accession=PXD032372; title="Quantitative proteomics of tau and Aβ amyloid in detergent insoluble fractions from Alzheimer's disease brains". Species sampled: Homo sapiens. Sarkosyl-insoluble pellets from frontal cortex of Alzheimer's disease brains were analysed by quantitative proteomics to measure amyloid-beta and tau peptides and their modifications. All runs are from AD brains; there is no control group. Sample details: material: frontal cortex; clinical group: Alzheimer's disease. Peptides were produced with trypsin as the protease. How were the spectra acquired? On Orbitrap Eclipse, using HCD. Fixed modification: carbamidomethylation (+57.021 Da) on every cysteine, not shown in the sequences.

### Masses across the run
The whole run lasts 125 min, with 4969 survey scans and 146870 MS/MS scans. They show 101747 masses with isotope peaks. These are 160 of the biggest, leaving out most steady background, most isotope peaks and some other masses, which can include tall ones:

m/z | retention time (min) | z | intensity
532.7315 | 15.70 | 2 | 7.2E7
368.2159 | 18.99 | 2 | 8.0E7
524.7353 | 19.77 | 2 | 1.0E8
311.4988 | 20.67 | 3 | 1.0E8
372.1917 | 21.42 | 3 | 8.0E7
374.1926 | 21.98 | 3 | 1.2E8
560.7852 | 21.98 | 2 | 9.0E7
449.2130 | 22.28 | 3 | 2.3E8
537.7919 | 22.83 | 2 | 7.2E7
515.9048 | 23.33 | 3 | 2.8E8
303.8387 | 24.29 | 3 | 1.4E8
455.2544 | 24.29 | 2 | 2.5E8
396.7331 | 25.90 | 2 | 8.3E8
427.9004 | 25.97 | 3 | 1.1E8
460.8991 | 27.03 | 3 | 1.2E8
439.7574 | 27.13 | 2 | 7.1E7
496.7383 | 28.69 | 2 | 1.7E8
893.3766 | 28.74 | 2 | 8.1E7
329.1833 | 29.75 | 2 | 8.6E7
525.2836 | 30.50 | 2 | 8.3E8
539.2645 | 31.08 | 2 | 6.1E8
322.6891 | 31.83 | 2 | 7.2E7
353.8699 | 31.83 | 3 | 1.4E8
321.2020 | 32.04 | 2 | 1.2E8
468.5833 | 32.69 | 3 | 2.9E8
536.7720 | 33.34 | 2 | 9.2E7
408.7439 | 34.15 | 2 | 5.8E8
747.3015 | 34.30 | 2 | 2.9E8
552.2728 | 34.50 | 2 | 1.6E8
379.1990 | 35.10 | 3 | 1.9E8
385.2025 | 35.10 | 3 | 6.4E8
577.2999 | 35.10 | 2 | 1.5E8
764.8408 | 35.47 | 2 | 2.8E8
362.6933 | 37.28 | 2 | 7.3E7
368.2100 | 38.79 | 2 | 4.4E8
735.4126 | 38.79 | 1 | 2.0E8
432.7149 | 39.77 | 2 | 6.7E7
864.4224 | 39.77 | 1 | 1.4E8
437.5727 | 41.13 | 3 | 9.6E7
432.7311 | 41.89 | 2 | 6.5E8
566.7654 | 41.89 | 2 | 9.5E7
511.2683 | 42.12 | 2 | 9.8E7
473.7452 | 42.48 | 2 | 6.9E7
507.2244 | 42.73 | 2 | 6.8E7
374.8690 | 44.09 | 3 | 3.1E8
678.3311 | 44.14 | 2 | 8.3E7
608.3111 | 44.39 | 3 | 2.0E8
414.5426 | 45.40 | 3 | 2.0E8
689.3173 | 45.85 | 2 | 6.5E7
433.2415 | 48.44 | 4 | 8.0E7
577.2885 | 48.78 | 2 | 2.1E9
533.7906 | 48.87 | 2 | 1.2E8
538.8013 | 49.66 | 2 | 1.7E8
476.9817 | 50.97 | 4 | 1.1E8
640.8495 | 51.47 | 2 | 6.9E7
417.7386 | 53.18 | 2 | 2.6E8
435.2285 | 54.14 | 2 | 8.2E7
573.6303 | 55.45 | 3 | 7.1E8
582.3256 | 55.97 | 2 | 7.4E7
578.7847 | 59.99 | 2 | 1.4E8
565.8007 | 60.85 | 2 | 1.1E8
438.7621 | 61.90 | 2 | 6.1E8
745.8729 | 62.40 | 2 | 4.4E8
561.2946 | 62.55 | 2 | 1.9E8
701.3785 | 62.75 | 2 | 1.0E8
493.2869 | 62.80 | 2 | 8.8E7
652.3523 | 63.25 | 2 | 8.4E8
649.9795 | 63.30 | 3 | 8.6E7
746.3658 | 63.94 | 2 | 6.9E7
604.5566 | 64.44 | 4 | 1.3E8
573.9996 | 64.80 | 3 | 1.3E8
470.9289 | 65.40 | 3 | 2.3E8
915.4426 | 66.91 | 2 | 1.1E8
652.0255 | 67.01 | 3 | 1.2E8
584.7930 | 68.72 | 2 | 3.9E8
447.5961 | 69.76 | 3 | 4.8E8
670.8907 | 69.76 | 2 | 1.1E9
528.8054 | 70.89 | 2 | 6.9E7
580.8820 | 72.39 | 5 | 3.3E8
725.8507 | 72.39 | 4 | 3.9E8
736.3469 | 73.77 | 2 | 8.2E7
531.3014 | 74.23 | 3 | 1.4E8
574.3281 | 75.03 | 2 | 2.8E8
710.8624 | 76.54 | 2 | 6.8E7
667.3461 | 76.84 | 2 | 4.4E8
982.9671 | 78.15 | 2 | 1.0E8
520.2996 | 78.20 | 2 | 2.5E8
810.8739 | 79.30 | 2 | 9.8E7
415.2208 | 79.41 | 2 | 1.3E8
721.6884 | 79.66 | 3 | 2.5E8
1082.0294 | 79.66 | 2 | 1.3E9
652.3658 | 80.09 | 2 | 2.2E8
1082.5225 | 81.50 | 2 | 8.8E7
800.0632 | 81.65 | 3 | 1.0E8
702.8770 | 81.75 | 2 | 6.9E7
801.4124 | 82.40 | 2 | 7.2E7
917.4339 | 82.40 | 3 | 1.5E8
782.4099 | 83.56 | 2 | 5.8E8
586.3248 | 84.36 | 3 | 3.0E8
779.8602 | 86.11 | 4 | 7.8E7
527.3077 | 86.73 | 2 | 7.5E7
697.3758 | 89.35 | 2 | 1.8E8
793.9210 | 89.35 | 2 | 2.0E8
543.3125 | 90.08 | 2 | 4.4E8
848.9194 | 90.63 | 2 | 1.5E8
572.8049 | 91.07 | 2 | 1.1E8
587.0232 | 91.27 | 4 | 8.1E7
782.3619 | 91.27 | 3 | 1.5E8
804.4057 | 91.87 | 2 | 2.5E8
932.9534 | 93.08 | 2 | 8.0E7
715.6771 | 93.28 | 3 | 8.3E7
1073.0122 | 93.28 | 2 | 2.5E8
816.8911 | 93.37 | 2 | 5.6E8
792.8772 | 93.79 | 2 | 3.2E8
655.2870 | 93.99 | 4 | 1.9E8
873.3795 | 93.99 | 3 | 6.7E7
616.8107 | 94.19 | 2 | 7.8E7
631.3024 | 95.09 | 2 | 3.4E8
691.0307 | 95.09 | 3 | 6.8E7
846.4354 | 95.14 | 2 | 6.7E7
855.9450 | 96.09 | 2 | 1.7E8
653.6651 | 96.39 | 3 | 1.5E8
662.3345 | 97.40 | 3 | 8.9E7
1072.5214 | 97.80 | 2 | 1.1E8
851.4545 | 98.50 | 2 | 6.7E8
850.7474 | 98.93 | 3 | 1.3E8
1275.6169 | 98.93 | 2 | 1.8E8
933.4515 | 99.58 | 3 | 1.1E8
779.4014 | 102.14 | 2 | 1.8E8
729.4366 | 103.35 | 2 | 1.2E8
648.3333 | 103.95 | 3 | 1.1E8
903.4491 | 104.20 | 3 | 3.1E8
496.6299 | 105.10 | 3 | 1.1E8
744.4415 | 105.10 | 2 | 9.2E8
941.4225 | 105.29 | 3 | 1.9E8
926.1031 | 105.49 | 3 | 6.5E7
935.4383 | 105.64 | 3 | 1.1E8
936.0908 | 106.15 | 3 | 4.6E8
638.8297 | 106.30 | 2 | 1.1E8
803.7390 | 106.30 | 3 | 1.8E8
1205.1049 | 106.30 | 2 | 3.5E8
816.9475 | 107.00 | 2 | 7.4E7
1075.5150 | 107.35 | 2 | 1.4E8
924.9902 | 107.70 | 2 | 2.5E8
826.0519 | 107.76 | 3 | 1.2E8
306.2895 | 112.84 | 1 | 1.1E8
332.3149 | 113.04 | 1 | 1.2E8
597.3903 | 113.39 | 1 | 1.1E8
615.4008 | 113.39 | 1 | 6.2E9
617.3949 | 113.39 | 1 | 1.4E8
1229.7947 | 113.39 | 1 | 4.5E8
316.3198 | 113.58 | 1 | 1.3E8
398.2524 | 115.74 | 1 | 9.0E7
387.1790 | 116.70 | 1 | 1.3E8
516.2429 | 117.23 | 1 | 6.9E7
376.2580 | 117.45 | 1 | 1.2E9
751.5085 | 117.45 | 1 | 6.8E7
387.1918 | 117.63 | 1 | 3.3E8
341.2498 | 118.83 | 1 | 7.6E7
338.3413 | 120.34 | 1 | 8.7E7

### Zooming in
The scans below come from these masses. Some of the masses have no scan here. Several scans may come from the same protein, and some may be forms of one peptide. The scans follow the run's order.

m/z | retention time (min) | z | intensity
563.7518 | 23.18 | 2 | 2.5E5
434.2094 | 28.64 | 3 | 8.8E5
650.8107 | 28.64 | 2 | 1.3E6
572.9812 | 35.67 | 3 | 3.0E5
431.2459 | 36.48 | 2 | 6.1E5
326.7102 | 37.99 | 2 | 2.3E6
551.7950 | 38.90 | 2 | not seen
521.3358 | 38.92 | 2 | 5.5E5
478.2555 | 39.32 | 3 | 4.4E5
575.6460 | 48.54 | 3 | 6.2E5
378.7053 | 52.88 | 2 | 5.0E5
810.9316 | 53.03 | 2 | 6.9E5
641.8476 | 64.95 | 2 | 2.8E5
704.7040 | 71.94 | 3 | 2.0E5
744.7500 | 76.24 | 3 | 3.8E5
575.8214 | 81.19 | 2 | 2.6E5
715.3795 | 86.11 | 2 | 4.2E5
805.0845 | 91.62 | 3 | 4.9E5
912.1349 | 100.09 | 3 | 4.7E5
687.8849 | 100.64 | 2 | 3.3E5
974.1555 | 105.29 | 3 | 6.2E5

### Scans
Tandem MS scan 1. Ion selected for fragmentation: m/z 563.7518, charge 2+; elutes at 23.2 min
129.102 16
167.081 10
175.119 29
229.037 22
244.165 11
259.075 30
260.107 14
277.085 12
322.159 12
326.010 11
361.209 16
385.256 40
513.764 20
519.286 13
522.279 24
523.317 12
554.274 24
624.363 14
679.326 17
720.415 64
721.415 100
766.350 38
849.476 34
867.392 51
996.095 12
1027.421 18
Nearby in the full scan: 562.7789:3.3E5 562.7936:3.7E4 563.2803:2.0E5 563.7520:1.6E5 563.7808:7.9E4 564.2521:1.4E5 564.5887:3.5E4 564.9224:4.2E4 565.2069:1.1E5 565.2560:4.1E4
Top candidate: VCTSCSGSLR
Estimated probability: 99%
Source protein: Arf-GAP domain and FG repeat-containing protein 1 (AGFG1, P52594)
Fragment ions: y1+ = 175.119 | y5+ = 519.286 | y6+ = 679.326 | y7+ = 766.350 | y8+ = 867.392 | y9+ = 1027.421 | b2+ = 260.107

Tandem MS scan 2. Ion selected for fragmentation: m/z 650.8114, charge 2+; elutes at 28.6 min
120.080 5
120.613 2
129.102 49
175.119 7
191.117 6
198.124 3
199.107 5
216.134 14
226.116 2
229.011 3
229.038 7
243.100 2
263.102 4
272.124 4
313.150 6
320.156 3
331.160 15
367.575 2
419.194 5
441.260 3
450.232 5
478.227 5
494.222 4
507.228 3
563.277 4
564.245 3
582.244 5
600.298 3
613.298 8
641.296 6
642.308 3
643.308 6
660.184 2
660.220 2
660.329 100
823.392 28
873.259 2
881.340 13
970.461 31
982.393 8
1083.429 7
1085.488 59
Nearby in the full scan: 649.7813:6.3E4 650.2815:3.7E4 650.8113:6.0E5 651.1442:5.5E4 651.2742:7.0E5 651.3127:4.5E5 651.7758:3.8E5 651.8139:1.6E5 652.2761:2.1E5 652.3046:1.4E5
Top candidate: SKDFYPGTTER
Estimated probability: 99%
Source protein: RNA-binding protein Nova-1 (NOVA1, P51513) (or a close relative)
Fragment ions: y1+ = 175.119 | y5+ = 563.277 | y6+ = 660.329 | y7+ = 823.392 | y8+ = 970.461 | y9+ = 1085.488 | b2+ = 216.134 | b3+ = 331.160 | b4+ = 478.227 | b5+ = 641.296 | y6-NH3+ = 643.308 | b2-H2O+ = 198.124 | b2-NH3+ = 199.107 | b3-H2O+ = 313.150 | a4+ = 450.232 | a5+ = 613.298 | int(DF) = 263.102 | int(YPGT) = 419.194 | Imm-F = 120.080

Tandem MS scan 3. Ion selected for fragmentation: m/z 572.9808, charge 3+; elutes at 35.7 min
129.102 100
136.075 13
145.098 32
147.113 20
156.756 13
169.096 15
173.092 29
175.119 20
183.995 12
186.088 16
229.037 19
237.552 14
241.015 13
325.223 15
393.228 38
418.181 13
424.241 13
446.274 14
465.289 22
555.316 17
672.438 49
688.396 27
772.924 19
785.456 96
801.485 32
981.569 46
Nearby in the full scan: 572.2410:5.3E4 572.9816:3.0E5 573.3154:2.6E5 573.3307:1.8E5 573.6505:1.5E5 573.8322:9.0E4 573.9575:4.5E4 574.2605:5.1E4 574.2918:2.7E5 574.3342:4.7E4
Top candidate: ATGQSYKPVPAIQTQK
Estimated probability: 90%
Source protein: Calcium-dependent secretion activator 2 (CADPS2, Q86UW7)
Fragment ions: y1+ = 147.113 | y6+ = 688.396 | y7+ = 785.456 | y7++ = 393.228 | y9+ = 981.569 | y14++ = 772.924 | b2+ = 173.092 | y1-H2O+ = 129.102 | a2+ = 145.098 | int(PA) = 169.096 | int(GQ) = 186.088 | int(KPV) = 325.223 | Imm-Y = 136.075

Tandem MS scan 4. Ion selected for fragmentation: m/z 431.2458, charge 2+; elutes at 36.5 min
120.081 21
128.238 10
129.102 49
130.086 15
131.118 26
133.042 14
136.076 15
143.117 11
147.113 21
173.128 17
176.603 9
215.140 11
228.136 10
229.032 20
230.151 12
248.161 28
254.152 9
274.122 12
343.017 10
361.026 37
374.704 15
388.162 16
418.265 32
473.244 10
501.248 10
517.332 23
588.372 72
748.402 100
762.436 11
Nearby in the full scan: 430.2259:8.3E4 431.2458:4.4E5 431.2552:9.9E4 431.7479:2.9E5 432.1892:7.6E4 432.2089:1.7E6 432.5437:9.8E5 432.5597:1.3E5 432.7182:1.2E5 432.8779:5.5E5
Top candidate: ICAVGITK
Estimated probability: 99%
Source protein: Exportin-2 (CSE1L, P55060)
Fragment ions: y1+ = 147.113 | y2+ = 248.161 | y4+ = 418.265 | y5+ = 517.332 | y6+ = 588.372 | y7+ = 748.402 | y7++ = 374.704 | b2+ = 274.122 | b5+ = 501.248 | y1-H2O+ = 129.102 | y1-NH3+ = 130.086 | y2-H2O+ = 230.151 | int(IT) = 215.140 | int(AVG) = 228.136 | int(CAVG) = 388.162 | Imm-C(cam) = 133.042

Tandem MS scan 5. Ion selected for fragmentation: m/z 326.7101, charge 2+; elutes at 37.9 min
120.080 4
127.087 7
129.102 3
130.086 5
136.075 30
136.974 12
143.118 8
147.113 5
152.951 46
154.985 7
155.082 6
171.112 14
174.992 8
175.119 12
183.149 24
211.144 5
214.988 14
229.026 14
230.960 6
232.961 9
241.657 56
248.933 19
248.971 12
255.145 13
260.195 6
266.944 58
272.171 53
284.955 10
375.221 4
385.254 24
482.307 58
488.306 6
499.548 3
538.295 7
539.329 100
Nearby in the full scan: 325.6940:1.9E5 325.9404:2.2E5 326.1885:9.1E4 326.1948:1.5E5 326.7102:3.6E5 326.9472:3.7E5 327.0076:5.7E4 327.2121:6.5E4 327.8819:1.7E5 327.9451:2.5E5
Top candidate: no confident match

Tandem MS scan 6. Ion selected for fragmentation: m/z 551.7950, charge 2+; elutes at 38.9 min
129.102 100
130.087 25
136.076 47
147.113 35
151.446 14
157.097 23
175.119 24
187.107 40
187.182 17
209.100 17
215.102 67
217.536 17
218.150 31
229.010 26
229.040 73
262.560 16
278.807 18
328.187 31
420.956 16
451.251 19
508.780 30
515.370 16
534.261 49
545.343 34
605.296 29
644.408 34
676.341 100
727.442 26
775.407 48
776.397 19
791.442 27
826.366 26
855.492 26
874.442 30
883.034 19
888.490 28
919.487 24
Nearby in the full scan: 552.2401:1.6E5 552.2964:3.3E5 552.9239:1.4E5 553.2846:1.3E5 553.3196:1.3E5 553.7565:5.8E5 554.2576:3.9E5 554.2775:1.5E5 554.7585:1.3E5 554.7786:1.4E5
Top candidate: DVLVAAGSSQR
Estimated probability: 99%
Source protein: Calcium-dependent secretion activator 2 (CADPS2, Q86UW7)
Fragment ions: y1+ = 175.119 | y5+ = 534.261 | y6+ = 605.296 | y7+ = 676.341 | y8+ = 775.407 | y9+ = 888.490 | b2+ = 215.102 | b3+ = 328.187 | a2+ = 187.107

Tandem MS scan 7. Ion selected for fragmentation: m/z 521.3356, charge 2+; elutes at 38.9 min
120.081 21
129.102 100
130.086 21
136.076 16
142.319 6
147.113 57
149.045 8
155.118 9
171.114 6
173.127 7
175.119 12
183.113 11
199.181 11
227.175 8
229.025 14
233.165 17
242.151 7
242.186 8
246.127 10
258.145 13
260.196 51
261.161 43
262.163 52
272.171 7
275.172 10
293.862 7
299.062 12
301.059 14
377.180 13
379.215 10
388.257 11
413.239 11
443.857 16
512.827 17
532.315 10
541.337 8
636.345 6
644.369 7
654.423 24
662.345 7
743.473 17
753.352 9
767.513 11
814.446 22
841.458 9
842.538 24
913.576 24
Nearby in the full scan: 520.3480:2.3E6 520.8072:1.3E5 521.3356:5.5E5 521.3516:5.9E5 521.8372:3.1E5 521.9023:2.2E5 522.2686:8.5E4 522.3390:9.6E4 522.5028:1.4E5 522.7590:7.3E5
Top candidate: KAVELIIQK
Estimated probability: 99%
Source protein: RNA-binding protein Nova-1 (NOVA1, P51513)
Fragment ions: y1+ = 147.113 | y2+ = 275.172 | y3+ = 388.257 | y6+ = 743.473 | y7+ = 842.538 | y8+ = 913.576 | b5+ = 541.337 | b6+ = 654.423 | b7+ = 767.513 | y1-H2O+ = 129.102 | y1-NH3+ = 130.086 | y2-NH3+ = 258.145 | b2-NH3+ = 183.113 | b5-H2O++ = 262.163 | precursor-NH3++ = 512.827 | int(AVEL) = 413.239

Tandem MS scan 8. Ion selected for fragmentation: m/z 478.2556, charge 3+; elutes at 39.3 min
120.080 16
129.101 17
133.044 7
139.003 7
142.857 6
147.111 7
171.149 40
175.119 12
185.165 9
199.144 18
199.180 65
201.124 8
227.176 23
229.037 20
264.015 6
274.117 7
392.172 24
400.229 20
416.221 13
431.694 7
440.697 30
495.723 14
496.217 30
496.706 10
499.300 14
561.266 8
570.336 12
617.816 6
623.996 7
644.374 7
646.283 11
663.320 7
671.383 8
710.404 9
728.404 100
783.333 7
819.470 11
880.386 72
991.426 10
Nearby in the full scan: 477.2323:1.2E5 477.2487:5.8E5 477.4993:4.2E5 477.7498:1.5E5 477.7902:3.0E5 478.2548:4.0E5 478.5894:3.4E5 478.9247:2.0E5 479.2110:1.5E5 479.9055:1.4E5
Top candidate: VVIIQPHDDGSPR
Estimated probability: 99%
Source protein: Signal-induced proliferation-associated 1-like protein 2 (SIPA1L2, Q9P2F8)
Fragment ions: y1+ = 175.119 | y4+ = 416.221 | y6+ = 646.283 | y7+ = 783.333 | y7++ = 392.172 | y8+ = 880.386 | y8++ = 440.697 | y10++ = 561.266 | y11++ = 617.816 | b2+ = 199.144 | y8-H2O++ = 431.694 | y9-NH3+ = 991.426 | y9-H2O++ = 495.723 | y9-NH3++ = 496.217 | a2+ = 171.149
Apparently also in the isolation window: LIGTAVPQR/2 at m/z 477.79, with b2+ = 227.176 | y3+ = 400.229 | y4+ = 499.300 | y5+ = 570.336 | y6+ = 671.383 | y7+ = 728.404

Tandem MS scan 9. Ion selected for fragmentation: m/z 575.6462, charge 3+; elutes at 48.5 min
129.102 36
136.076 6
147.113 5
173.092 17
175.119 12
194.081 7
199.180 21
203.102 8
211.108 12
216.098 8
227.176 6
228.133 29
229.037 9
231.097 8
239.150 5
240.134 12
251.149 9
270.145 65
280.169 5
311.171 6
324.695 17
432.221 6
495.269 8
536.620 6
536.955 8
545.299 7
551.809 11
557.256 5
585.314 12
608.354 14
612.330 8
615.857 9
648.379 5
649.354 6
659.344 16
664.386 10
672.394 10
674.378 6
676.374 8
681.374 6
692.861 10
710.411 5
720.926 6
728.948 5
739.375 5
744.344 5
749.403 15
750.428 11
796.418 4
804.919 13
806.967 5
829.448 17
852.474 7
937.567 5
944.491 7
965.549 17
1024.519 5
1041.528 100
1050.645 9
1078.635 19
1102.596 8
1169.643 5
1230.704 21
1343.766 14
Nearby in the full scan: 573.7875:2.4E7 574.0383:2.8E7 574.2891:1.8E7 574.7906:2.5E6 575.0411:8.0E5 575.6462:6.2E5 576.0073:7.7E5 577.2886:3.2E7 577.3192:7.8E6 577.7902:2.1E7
Top candidate: VQLSQKPDGINLQER
Estimated probability: 99%
Source protein: RNA-binding protein Nova-1 (NOVA1, P51513)
Fragment ions: y1+ = 175.119 | y3+ = 432.221 | y4+ = 545.299 | y5+ = 659.344 | y7+ = 829.448 | y8+ = 944.491 | y9+ = 1041.528 | y10+ = 1169.643 | y10++ = 585.314 | y11++ = 649.354 | y12++ = 692.861 | y13++ = 749.403 | b2+ = 228.133 | y9-NH3+ = 1024.519 | y14-NH3++ = 804.919 | b2-NH3+ = 211.108

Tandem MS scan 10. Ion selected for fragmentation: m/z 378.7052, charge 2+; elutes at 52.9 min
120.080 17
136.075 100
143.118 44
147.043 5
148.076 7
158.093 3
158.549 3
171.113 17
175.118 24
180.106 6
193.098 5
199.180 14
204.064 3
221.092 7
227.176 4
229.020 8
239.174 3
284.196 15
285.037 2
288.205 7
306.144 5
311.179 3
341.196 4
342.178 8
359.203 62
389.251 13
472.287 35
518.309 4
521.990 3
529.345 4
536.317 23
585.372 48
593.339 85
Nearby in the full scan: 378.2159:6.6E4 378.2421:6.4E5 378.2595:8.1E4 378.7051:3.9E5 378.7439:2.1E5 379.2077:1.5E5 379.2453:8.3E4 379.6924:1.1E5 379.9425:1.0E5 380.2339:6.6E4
Top candidate: none found

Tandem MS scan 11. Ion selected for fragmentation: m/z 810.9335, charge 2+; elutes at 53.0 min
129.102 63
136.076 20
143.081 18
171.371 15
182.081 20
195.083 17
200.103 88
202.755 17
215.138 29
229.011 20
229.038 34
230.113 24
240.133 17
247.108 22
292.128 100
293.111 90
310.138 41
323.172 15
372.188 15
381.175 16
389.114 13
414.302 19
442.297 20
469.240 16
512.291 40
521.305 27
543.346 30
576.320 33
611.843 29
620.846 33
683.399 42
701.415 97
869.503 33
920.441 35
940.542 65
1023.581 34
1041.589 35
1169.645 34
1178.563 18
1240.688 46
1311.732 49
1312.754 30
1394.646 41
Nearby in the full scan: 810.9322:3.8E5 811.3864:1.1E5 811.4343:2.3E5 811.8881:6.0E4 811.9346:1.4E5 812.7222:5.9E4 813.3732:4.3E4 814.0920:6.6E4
Top candidate: KVTITGTPAATQAAQY
Estimated probability: 99%
Source protein: RNA-binding protein Nova-1 (NOVA1, P51513)
Fragment ions: y1+ = 182.081 | y2+ = 310.138 | y3+ = 381.175 | y9+ = 920.441 | b4+ = 442.297 | b5+ = 543.346 | b7+ = 701.415 | b9+ = 869.503 | b10+ = 940.542 | b11+ = 1041.589 | b12+ = 1169.645 | b13+ = 1240.688 | b13++ = 620.846 | y2-H2O+ = 292.128 | y2-NH3+ = 293.111 | b7-H2O+ = 683.399 | b11-H2O+ = 1023.581 | b11-H2O++ = 512.291 | b12-H2O++ = 576.320 | b13-H2O++ = 611.843 | a4+ = 414.302 | int(AA) = 143.081 | int(QA) = 200.103 | int(TI) = 215.138 | int(TQ) = 230.113 | int(PAA) = 240.133 | int(AATQ) = 372.188 | int(PAATQ) = 469.240 | Imm-Y = 136.076

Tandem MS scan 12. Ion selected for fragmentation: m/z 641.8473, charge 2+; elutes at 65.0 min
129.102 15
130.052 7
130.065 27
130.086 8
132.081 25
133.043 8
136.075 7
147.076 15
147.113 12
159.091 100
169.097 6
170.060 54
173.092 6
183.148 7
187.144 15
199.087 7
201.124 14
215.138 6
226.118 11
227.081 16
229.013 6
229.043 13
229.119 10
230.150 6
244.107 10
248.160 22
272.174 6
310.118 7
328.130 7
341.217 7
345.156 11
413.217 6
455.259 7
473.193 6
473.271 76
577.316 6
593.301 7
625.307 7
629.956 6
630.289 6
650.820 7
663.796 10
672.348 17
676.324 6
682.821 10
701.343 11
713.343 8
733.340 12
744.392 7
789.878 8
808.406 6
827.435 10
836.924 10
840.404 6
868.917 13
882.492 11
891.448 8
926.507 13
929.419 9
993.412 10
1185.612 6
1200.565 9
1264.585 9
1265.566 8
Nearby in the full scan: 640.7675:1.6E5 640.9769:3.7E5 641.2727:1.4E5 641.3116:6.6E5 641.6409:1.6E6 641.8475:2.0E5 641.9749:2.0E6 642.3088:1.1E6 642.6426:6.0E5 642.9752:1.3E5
Top candidate: DIATPIPAEEVK
Estimated probability: 65%
Competing matches: anything else (35%)
Source protein: Calcium-dependent secretion activator 2 (CADPS2, Q86UW7), if the peptide is right
Fragment ions: y1+ = 147.113 | y6+ = 672.348 | y8+ = 882.492 | b2+ = 229.119 | y1-H2O+ = 129.102 | y1-NH3+ = 130.086 | a2+ = 201.124

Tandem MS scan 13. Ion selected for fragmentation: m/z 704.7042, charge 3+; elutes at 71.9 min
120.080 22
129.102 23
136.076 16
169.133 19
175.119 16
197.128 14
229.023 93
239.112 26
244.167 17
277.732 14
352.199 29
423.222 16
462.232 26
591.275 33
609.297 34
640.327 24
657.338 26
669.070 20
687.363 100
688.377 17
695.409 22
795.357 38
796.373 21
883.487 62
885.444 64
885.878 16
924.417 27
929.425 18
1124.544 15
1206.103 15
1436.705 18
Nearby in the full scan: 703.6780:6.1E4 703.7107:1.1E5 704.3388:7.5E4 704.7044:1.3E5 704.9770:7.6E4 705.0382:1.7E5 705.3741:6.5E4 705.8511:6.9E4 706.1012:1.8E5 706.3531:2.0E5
Top candidate: THLAYALDLGSSPVPSSTAPK
Estimated probability: 90%
Source protein: Rabenosyn-5 (RBSN, Q9H1K0)
Fragment ions: y2+ = 244.167 | y7+ = 687.363 | y9+ = 883.487 | b2+ = 239.112 | b3+ = 352.199 | b6+ = 657.338 | b8+ = 885.444 | y1-H2O+ = 129.102 | Imm-Y = 136.076

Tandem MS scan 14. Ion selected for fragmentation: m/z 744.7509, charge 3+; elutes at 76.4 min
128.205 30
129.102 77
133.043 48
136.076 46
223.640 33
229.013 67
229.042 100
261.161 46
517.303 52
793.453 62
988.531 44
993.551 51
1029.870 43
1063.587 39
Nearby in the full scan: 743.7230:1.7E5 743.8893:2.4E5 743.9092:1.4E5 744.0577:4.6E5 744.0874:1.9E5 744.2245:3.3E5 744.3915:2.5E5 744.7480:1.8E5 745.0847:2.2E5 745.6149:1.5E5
Top candidate: KVTITGTPAATQAAQYLITQR
Estimated probability: 60%
Competing matches: anything else (40%)
Source protein: RNA-binding protein Nova-1 (NOVA1, P51513), if the peptide is right
Fragment ions: y4+ = 517.303 | y6+ = 793.453 | y9+ = 1063.587 | Imm-Y = 136.076

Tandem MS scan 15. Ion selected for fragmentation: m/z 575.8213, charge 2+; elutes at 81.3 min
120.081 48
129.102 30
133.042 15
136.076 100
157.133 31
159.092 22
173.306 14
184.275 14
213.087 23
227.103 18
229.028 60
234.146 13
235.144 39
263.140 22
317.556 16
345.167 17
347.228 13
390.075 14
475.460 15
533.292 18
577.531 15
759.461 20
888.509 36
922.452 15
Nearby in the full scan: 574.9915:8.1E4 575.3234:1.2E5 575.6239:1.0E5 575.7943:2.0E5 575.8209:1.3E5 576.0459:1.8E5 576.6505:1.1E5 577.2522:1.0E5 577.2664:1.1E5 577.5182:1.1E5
Top candidate: VYELIDALSK
Estimated probability: 99%
Source protein: Rabenosyn-5 (RBSN, Q9H1K0)
Fragment ions: y2+ = 234.146 | y3+ = 347.228 | y5+ = 533.292 | y7+ = 759.461 | y8+ = 888.509 | b2+ = 263.140 | y1-H2O+ = 129.102 | a2+ = 235.144 | Imm-Y = 136.076

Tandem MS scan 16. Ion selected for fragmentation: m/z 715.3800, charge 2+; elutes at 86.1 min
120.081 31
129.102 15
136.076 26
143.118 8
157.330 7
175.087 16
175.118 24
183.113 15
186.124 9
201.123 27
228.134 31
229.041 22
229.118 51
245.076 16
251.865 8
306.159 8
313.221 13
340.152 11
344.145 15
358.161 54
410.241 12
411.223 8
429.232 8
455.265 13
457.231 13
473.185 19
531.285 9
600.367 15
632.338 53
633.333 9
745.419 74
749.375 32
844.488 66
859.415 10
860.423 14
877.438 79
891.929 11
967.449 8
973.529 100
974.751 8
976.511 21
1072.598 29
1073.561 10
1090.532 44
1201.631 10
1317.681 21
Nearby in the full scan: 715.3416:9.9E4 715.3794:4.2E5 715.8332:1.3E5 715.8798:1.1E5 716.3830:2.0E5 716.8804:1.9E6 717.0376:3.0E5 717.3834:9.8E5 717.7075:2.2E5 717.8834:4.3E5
Top candidate: LDEVEVLTENLR
Estimated probability: 99%
Source protein: Rabenosyn-5 (RBSN, Q9H1K0)
Fragment ions: y1+ = 175.118 | y4+ = 531.285 | y5+ = 632.338 | y6+ = 745.419 | y7+ = 844.488 | y8+ = 973.529 | y9+ = 1072.598 | y10+ = 1201.631 | b2+ = 229.118 | b3+ = 358.161 | b4+ = 457.231 | b3-H2O+ = 340.152 | a2+ = 201.123 | a4+ = 429.232 | int(NL) = 228.134 | int(DE) = 245.076 | int(DEV) = 344.145 | int(DEVE) = 473.185

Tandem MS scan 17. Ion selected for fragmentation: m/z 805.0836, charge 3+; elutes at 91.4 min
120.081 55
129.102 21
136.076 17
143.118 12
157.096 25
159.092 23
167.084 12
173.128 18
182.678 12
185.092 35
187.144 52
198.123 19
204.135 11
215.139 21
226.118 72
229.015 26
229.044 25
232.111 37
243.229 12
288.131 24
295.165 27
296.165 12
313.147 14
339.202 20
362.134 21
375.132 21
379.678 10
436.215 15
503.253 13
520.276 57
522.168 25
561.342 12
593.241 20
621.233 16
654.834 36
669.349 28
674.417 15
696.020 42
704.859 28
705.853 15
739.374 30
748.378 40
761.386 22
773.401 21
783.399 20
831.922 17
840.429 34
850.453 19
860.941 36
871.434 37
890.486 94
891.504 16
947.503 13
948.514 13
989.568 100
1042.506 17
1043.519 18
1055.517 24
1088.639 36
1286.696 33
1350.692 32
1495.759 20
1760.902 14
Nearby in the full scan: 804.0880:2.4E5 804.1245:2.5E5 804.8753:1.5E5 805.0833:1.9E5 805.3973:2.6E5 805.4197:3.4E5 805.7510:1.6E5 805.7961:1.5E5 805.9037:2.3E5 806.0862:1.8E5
Top candidate: KVYELQSENLYKSDLEWLR
Estimated probability: 30%
Competing matches: anything else (70%)
Source protein: Nebulin (NEB, P20929), if the peptide is right
Fragment ions: y12++ = 783.399 | y15++ = 947.503 | b4+ = 520.276 | b12+ = 1495.759 | b4-NH3+ = 503.253 | b12-H2O++ = 739.374 | b14-H2O++ = 840.429 | Imm-Y = 136.076 | Imm-W = 159.092
Apparently also in the isolation window: CVDM(+15.99)VVSELTATIR/2 at m/z 805.40, with b3+ = 375.132 | b4+ = 522.168 | b5+ = 621.233 | y6+ = 674.417 | y9+ = 989.568 | y12+ = 1350.692

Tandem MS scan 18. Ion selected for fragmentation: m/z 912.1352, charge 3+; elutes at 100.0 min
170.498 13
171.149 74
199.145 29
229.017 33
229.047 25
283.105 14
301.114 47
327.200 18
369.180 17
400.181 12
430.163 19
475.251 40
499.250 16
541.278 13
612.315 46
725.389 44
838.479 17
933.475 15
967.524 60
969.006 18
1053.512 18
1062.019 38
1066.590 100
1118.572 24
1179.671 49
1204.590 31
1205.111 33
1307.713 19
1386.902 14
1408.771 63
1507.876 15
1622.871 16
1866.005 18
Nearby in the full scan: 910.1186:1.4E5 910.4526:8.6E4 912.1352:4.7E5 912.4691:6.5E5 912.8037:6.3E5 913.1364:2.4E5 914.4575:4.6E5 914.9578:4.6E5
Top candidate: VVQGDIGEANEDVTQIVEILHSGPSK
Estimated probability: 99%
Source protein: ATP-dependent RNA helicase DDX42 (DDX42, Q86XP3)
Fragment ions: y5+ = 475.251 | y6+ = 612.315 | y7+ = 725.389 | y8+ = 838.479 | y9+ = 967.524 | y10+ = 1066.590 | y11+ = 1179.671 | y12+ = 1307.713 | y13+ = 1408.771 | y14+ = 1507.876 | y15+ = 1622.871 | y17++ = 933.475 | y18++ = 969.006 | y20++ = 1062.019 | y21++ = 1118.572 | y23++ = 1204.590 | b2+ = 199.145 | b3+ = 327.200 | b5+ = 499.250 | y20-NH3++ = 1053.512 | a2+ = 171.149 | int(QGD) = 301.114 | int(VQGD) = 400.181

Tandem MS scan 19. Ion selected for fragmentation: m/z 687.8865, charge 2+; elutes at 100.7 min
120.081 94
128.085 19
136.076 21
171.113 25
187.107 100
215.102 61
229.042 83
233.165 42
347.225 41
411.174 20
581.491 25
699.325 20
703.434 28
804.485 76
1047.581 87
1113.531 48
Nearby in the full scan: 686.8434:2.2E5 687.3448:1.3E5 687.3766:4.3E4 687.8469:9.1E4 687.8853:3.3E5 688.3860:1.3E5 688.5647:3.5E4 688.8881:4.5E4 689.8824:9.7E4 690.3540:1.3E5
Top candidate: DVIGWTSGLVSIK
Estimated probability: 90%
Source protein: Signal-induced proliferation-associated 1-like protein 2 (SIPA1L2, Q9P2F8)
Fragment ions: y3+ = 347.225 | y7+ = 703.434 | y8+ = 804.485 | y10+ = 1047.581 | b2+ = 215.102 | a2+ = 187.107 | int(IG) = 171.113

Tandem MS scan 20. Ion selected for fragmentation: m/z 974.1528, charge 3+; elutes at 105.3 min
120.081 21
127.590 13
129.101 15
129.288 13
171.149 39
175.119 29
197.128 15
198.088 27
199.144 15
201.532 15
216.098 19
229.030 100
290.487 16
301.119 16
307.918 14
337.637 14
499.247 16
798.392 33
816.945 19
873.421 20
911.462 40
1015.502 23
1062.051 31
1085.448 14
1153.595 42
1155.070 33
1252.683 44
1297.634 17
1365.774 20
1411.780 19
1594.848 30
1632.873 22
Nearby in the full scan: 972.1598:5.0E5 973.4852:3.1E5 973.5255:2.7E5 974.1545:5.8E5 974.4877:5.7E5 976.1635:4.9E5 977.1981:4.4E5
Relative to scan 18, the neutral mass is about 186.05 Da heavier. Shared peaks include that scan's b2+ and b5+. Shifted by that mass, divided by the ion's charge: that scan's y7+ to 911.462 (y8+ here), y9+ to 1153.595 (y10+ here), y13+ to 1594.848 (y14+ here), y18++ to 1062.051 (y19++ here), y20++ to 1155.070 (y21++ here).
Top candidate: VVQGDIGEANEDVTQIVEILHSGPSKW
Estimated probability: 90%
Source protein: ATP-dependent RNA helicase DDX42 (DDX42, Q86XP3)
Fragment ions: y8+ = 911.462 | y10+ = 1153.595 | y11+ = 1252.683 | y12+ = 1365.774 | y14+ = 1594.848 | y19++ = 1062.051 | y21++ = 1155.070 | y24++ = 1297.634 | b2+ = 199.144 | b5+ = 499.247 | b8+ = 798.392 | a2+ = 171.149

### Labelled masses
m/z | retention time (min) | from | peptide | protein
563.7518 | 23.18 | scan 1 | VCTSCSGSLR | AGFG1
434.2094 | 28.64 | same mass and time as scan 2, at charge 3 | SKDFYPGTTER | NOVA1 (or a close relative)
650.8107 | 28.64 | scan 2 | SKDFYPGTTER | NOVA1 (or a close relative)
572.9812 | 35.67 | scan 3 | ATGQSYKPVPAIQTQK | CADPS2
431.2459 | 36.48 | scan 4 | ICAVGITK | CSE1L
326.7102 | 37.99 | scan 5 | unlabelled | -
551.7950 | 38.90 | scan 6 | DVLVAAGSSQR | CADPS2
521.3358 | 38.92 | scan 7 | KAVELIIQK | NOVA1
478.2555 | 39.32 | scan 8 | VVIIQPHDDGSPR | SIPA1L2
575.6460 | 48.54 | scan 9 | VQLSQKPDGINLQER | NOVA1
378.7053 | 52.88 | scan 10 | unlabelled | -
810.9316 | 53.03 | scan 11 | KVTITGTPAATQAAQY | NOVA1
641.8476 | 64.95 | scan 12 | DIATPIPAEEVK (uncertain) | CADPS2, if the peptide is right
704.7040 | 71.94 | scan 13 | THLAYALDLGSSPVPSSTAPK | RBSN
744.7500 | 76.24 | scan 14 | KVTITGTPAATQAAQYLITQR (uncertain) | NOVA1, if the peptide is right
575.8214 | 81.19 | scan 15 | VYELIDALSK | RBSN
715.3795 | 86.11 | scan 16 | LDEVEVLTENLR | RBSN
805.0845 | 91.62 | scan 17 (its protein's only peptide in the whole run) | KVYELQSENLYKSDLEWLR (only a guess) | NEB, if the peptide is right (rests on one peptide)
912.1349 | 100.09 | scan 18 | VVQGDIGEANEDVTQIVEILHSGPSK | DDX42
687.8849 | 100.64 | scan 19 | DVIGWTSGLVSIK | SIPA1L2
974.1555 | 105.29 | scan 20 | VVQGDIGEANEDVTQIVEILHSGPSKW | DDX42

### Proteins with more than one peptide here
- Scans 2, 7, 9 and 11: 4 peptides of RNA-binding protein Nova-1 (NOVA1, P51513). These scans cover residues 88-98, 205-219, 232-240 and 471-486 of its 507 residues. 1 of the peptides could also come from a close relative. Scan 14 may belong here too.
- Scans 3 and 6: 2 peptides of Calcium-dependent secretion activator 2 (CADPS2, Q86UW7). These scans cover residues 21-31 and 588-603 of its 1296 residues. Scan 12 may belong here too.
- Scans 8 and 19: 2 peptides of Signal-induced proliferation-associated 1-like protein 2 (SIPA1L2, Q9P2F8). These scans cover residues 899-911 and 1019-1031 of its 1722 residues.
- Scans 13, 15 and 16: 3 peptides of Rabenosyn-5 (RBSN, Q9H1K0). These scans cover residues 325-334, 567-587 and 759-770 of its 784 residues.
- Scans 18 and 20: 2 peptides of ATP-dependent RNA helicase DDX42 (DDX42, Q86XP3). These scans cover residues 459-485 of its 938 residues.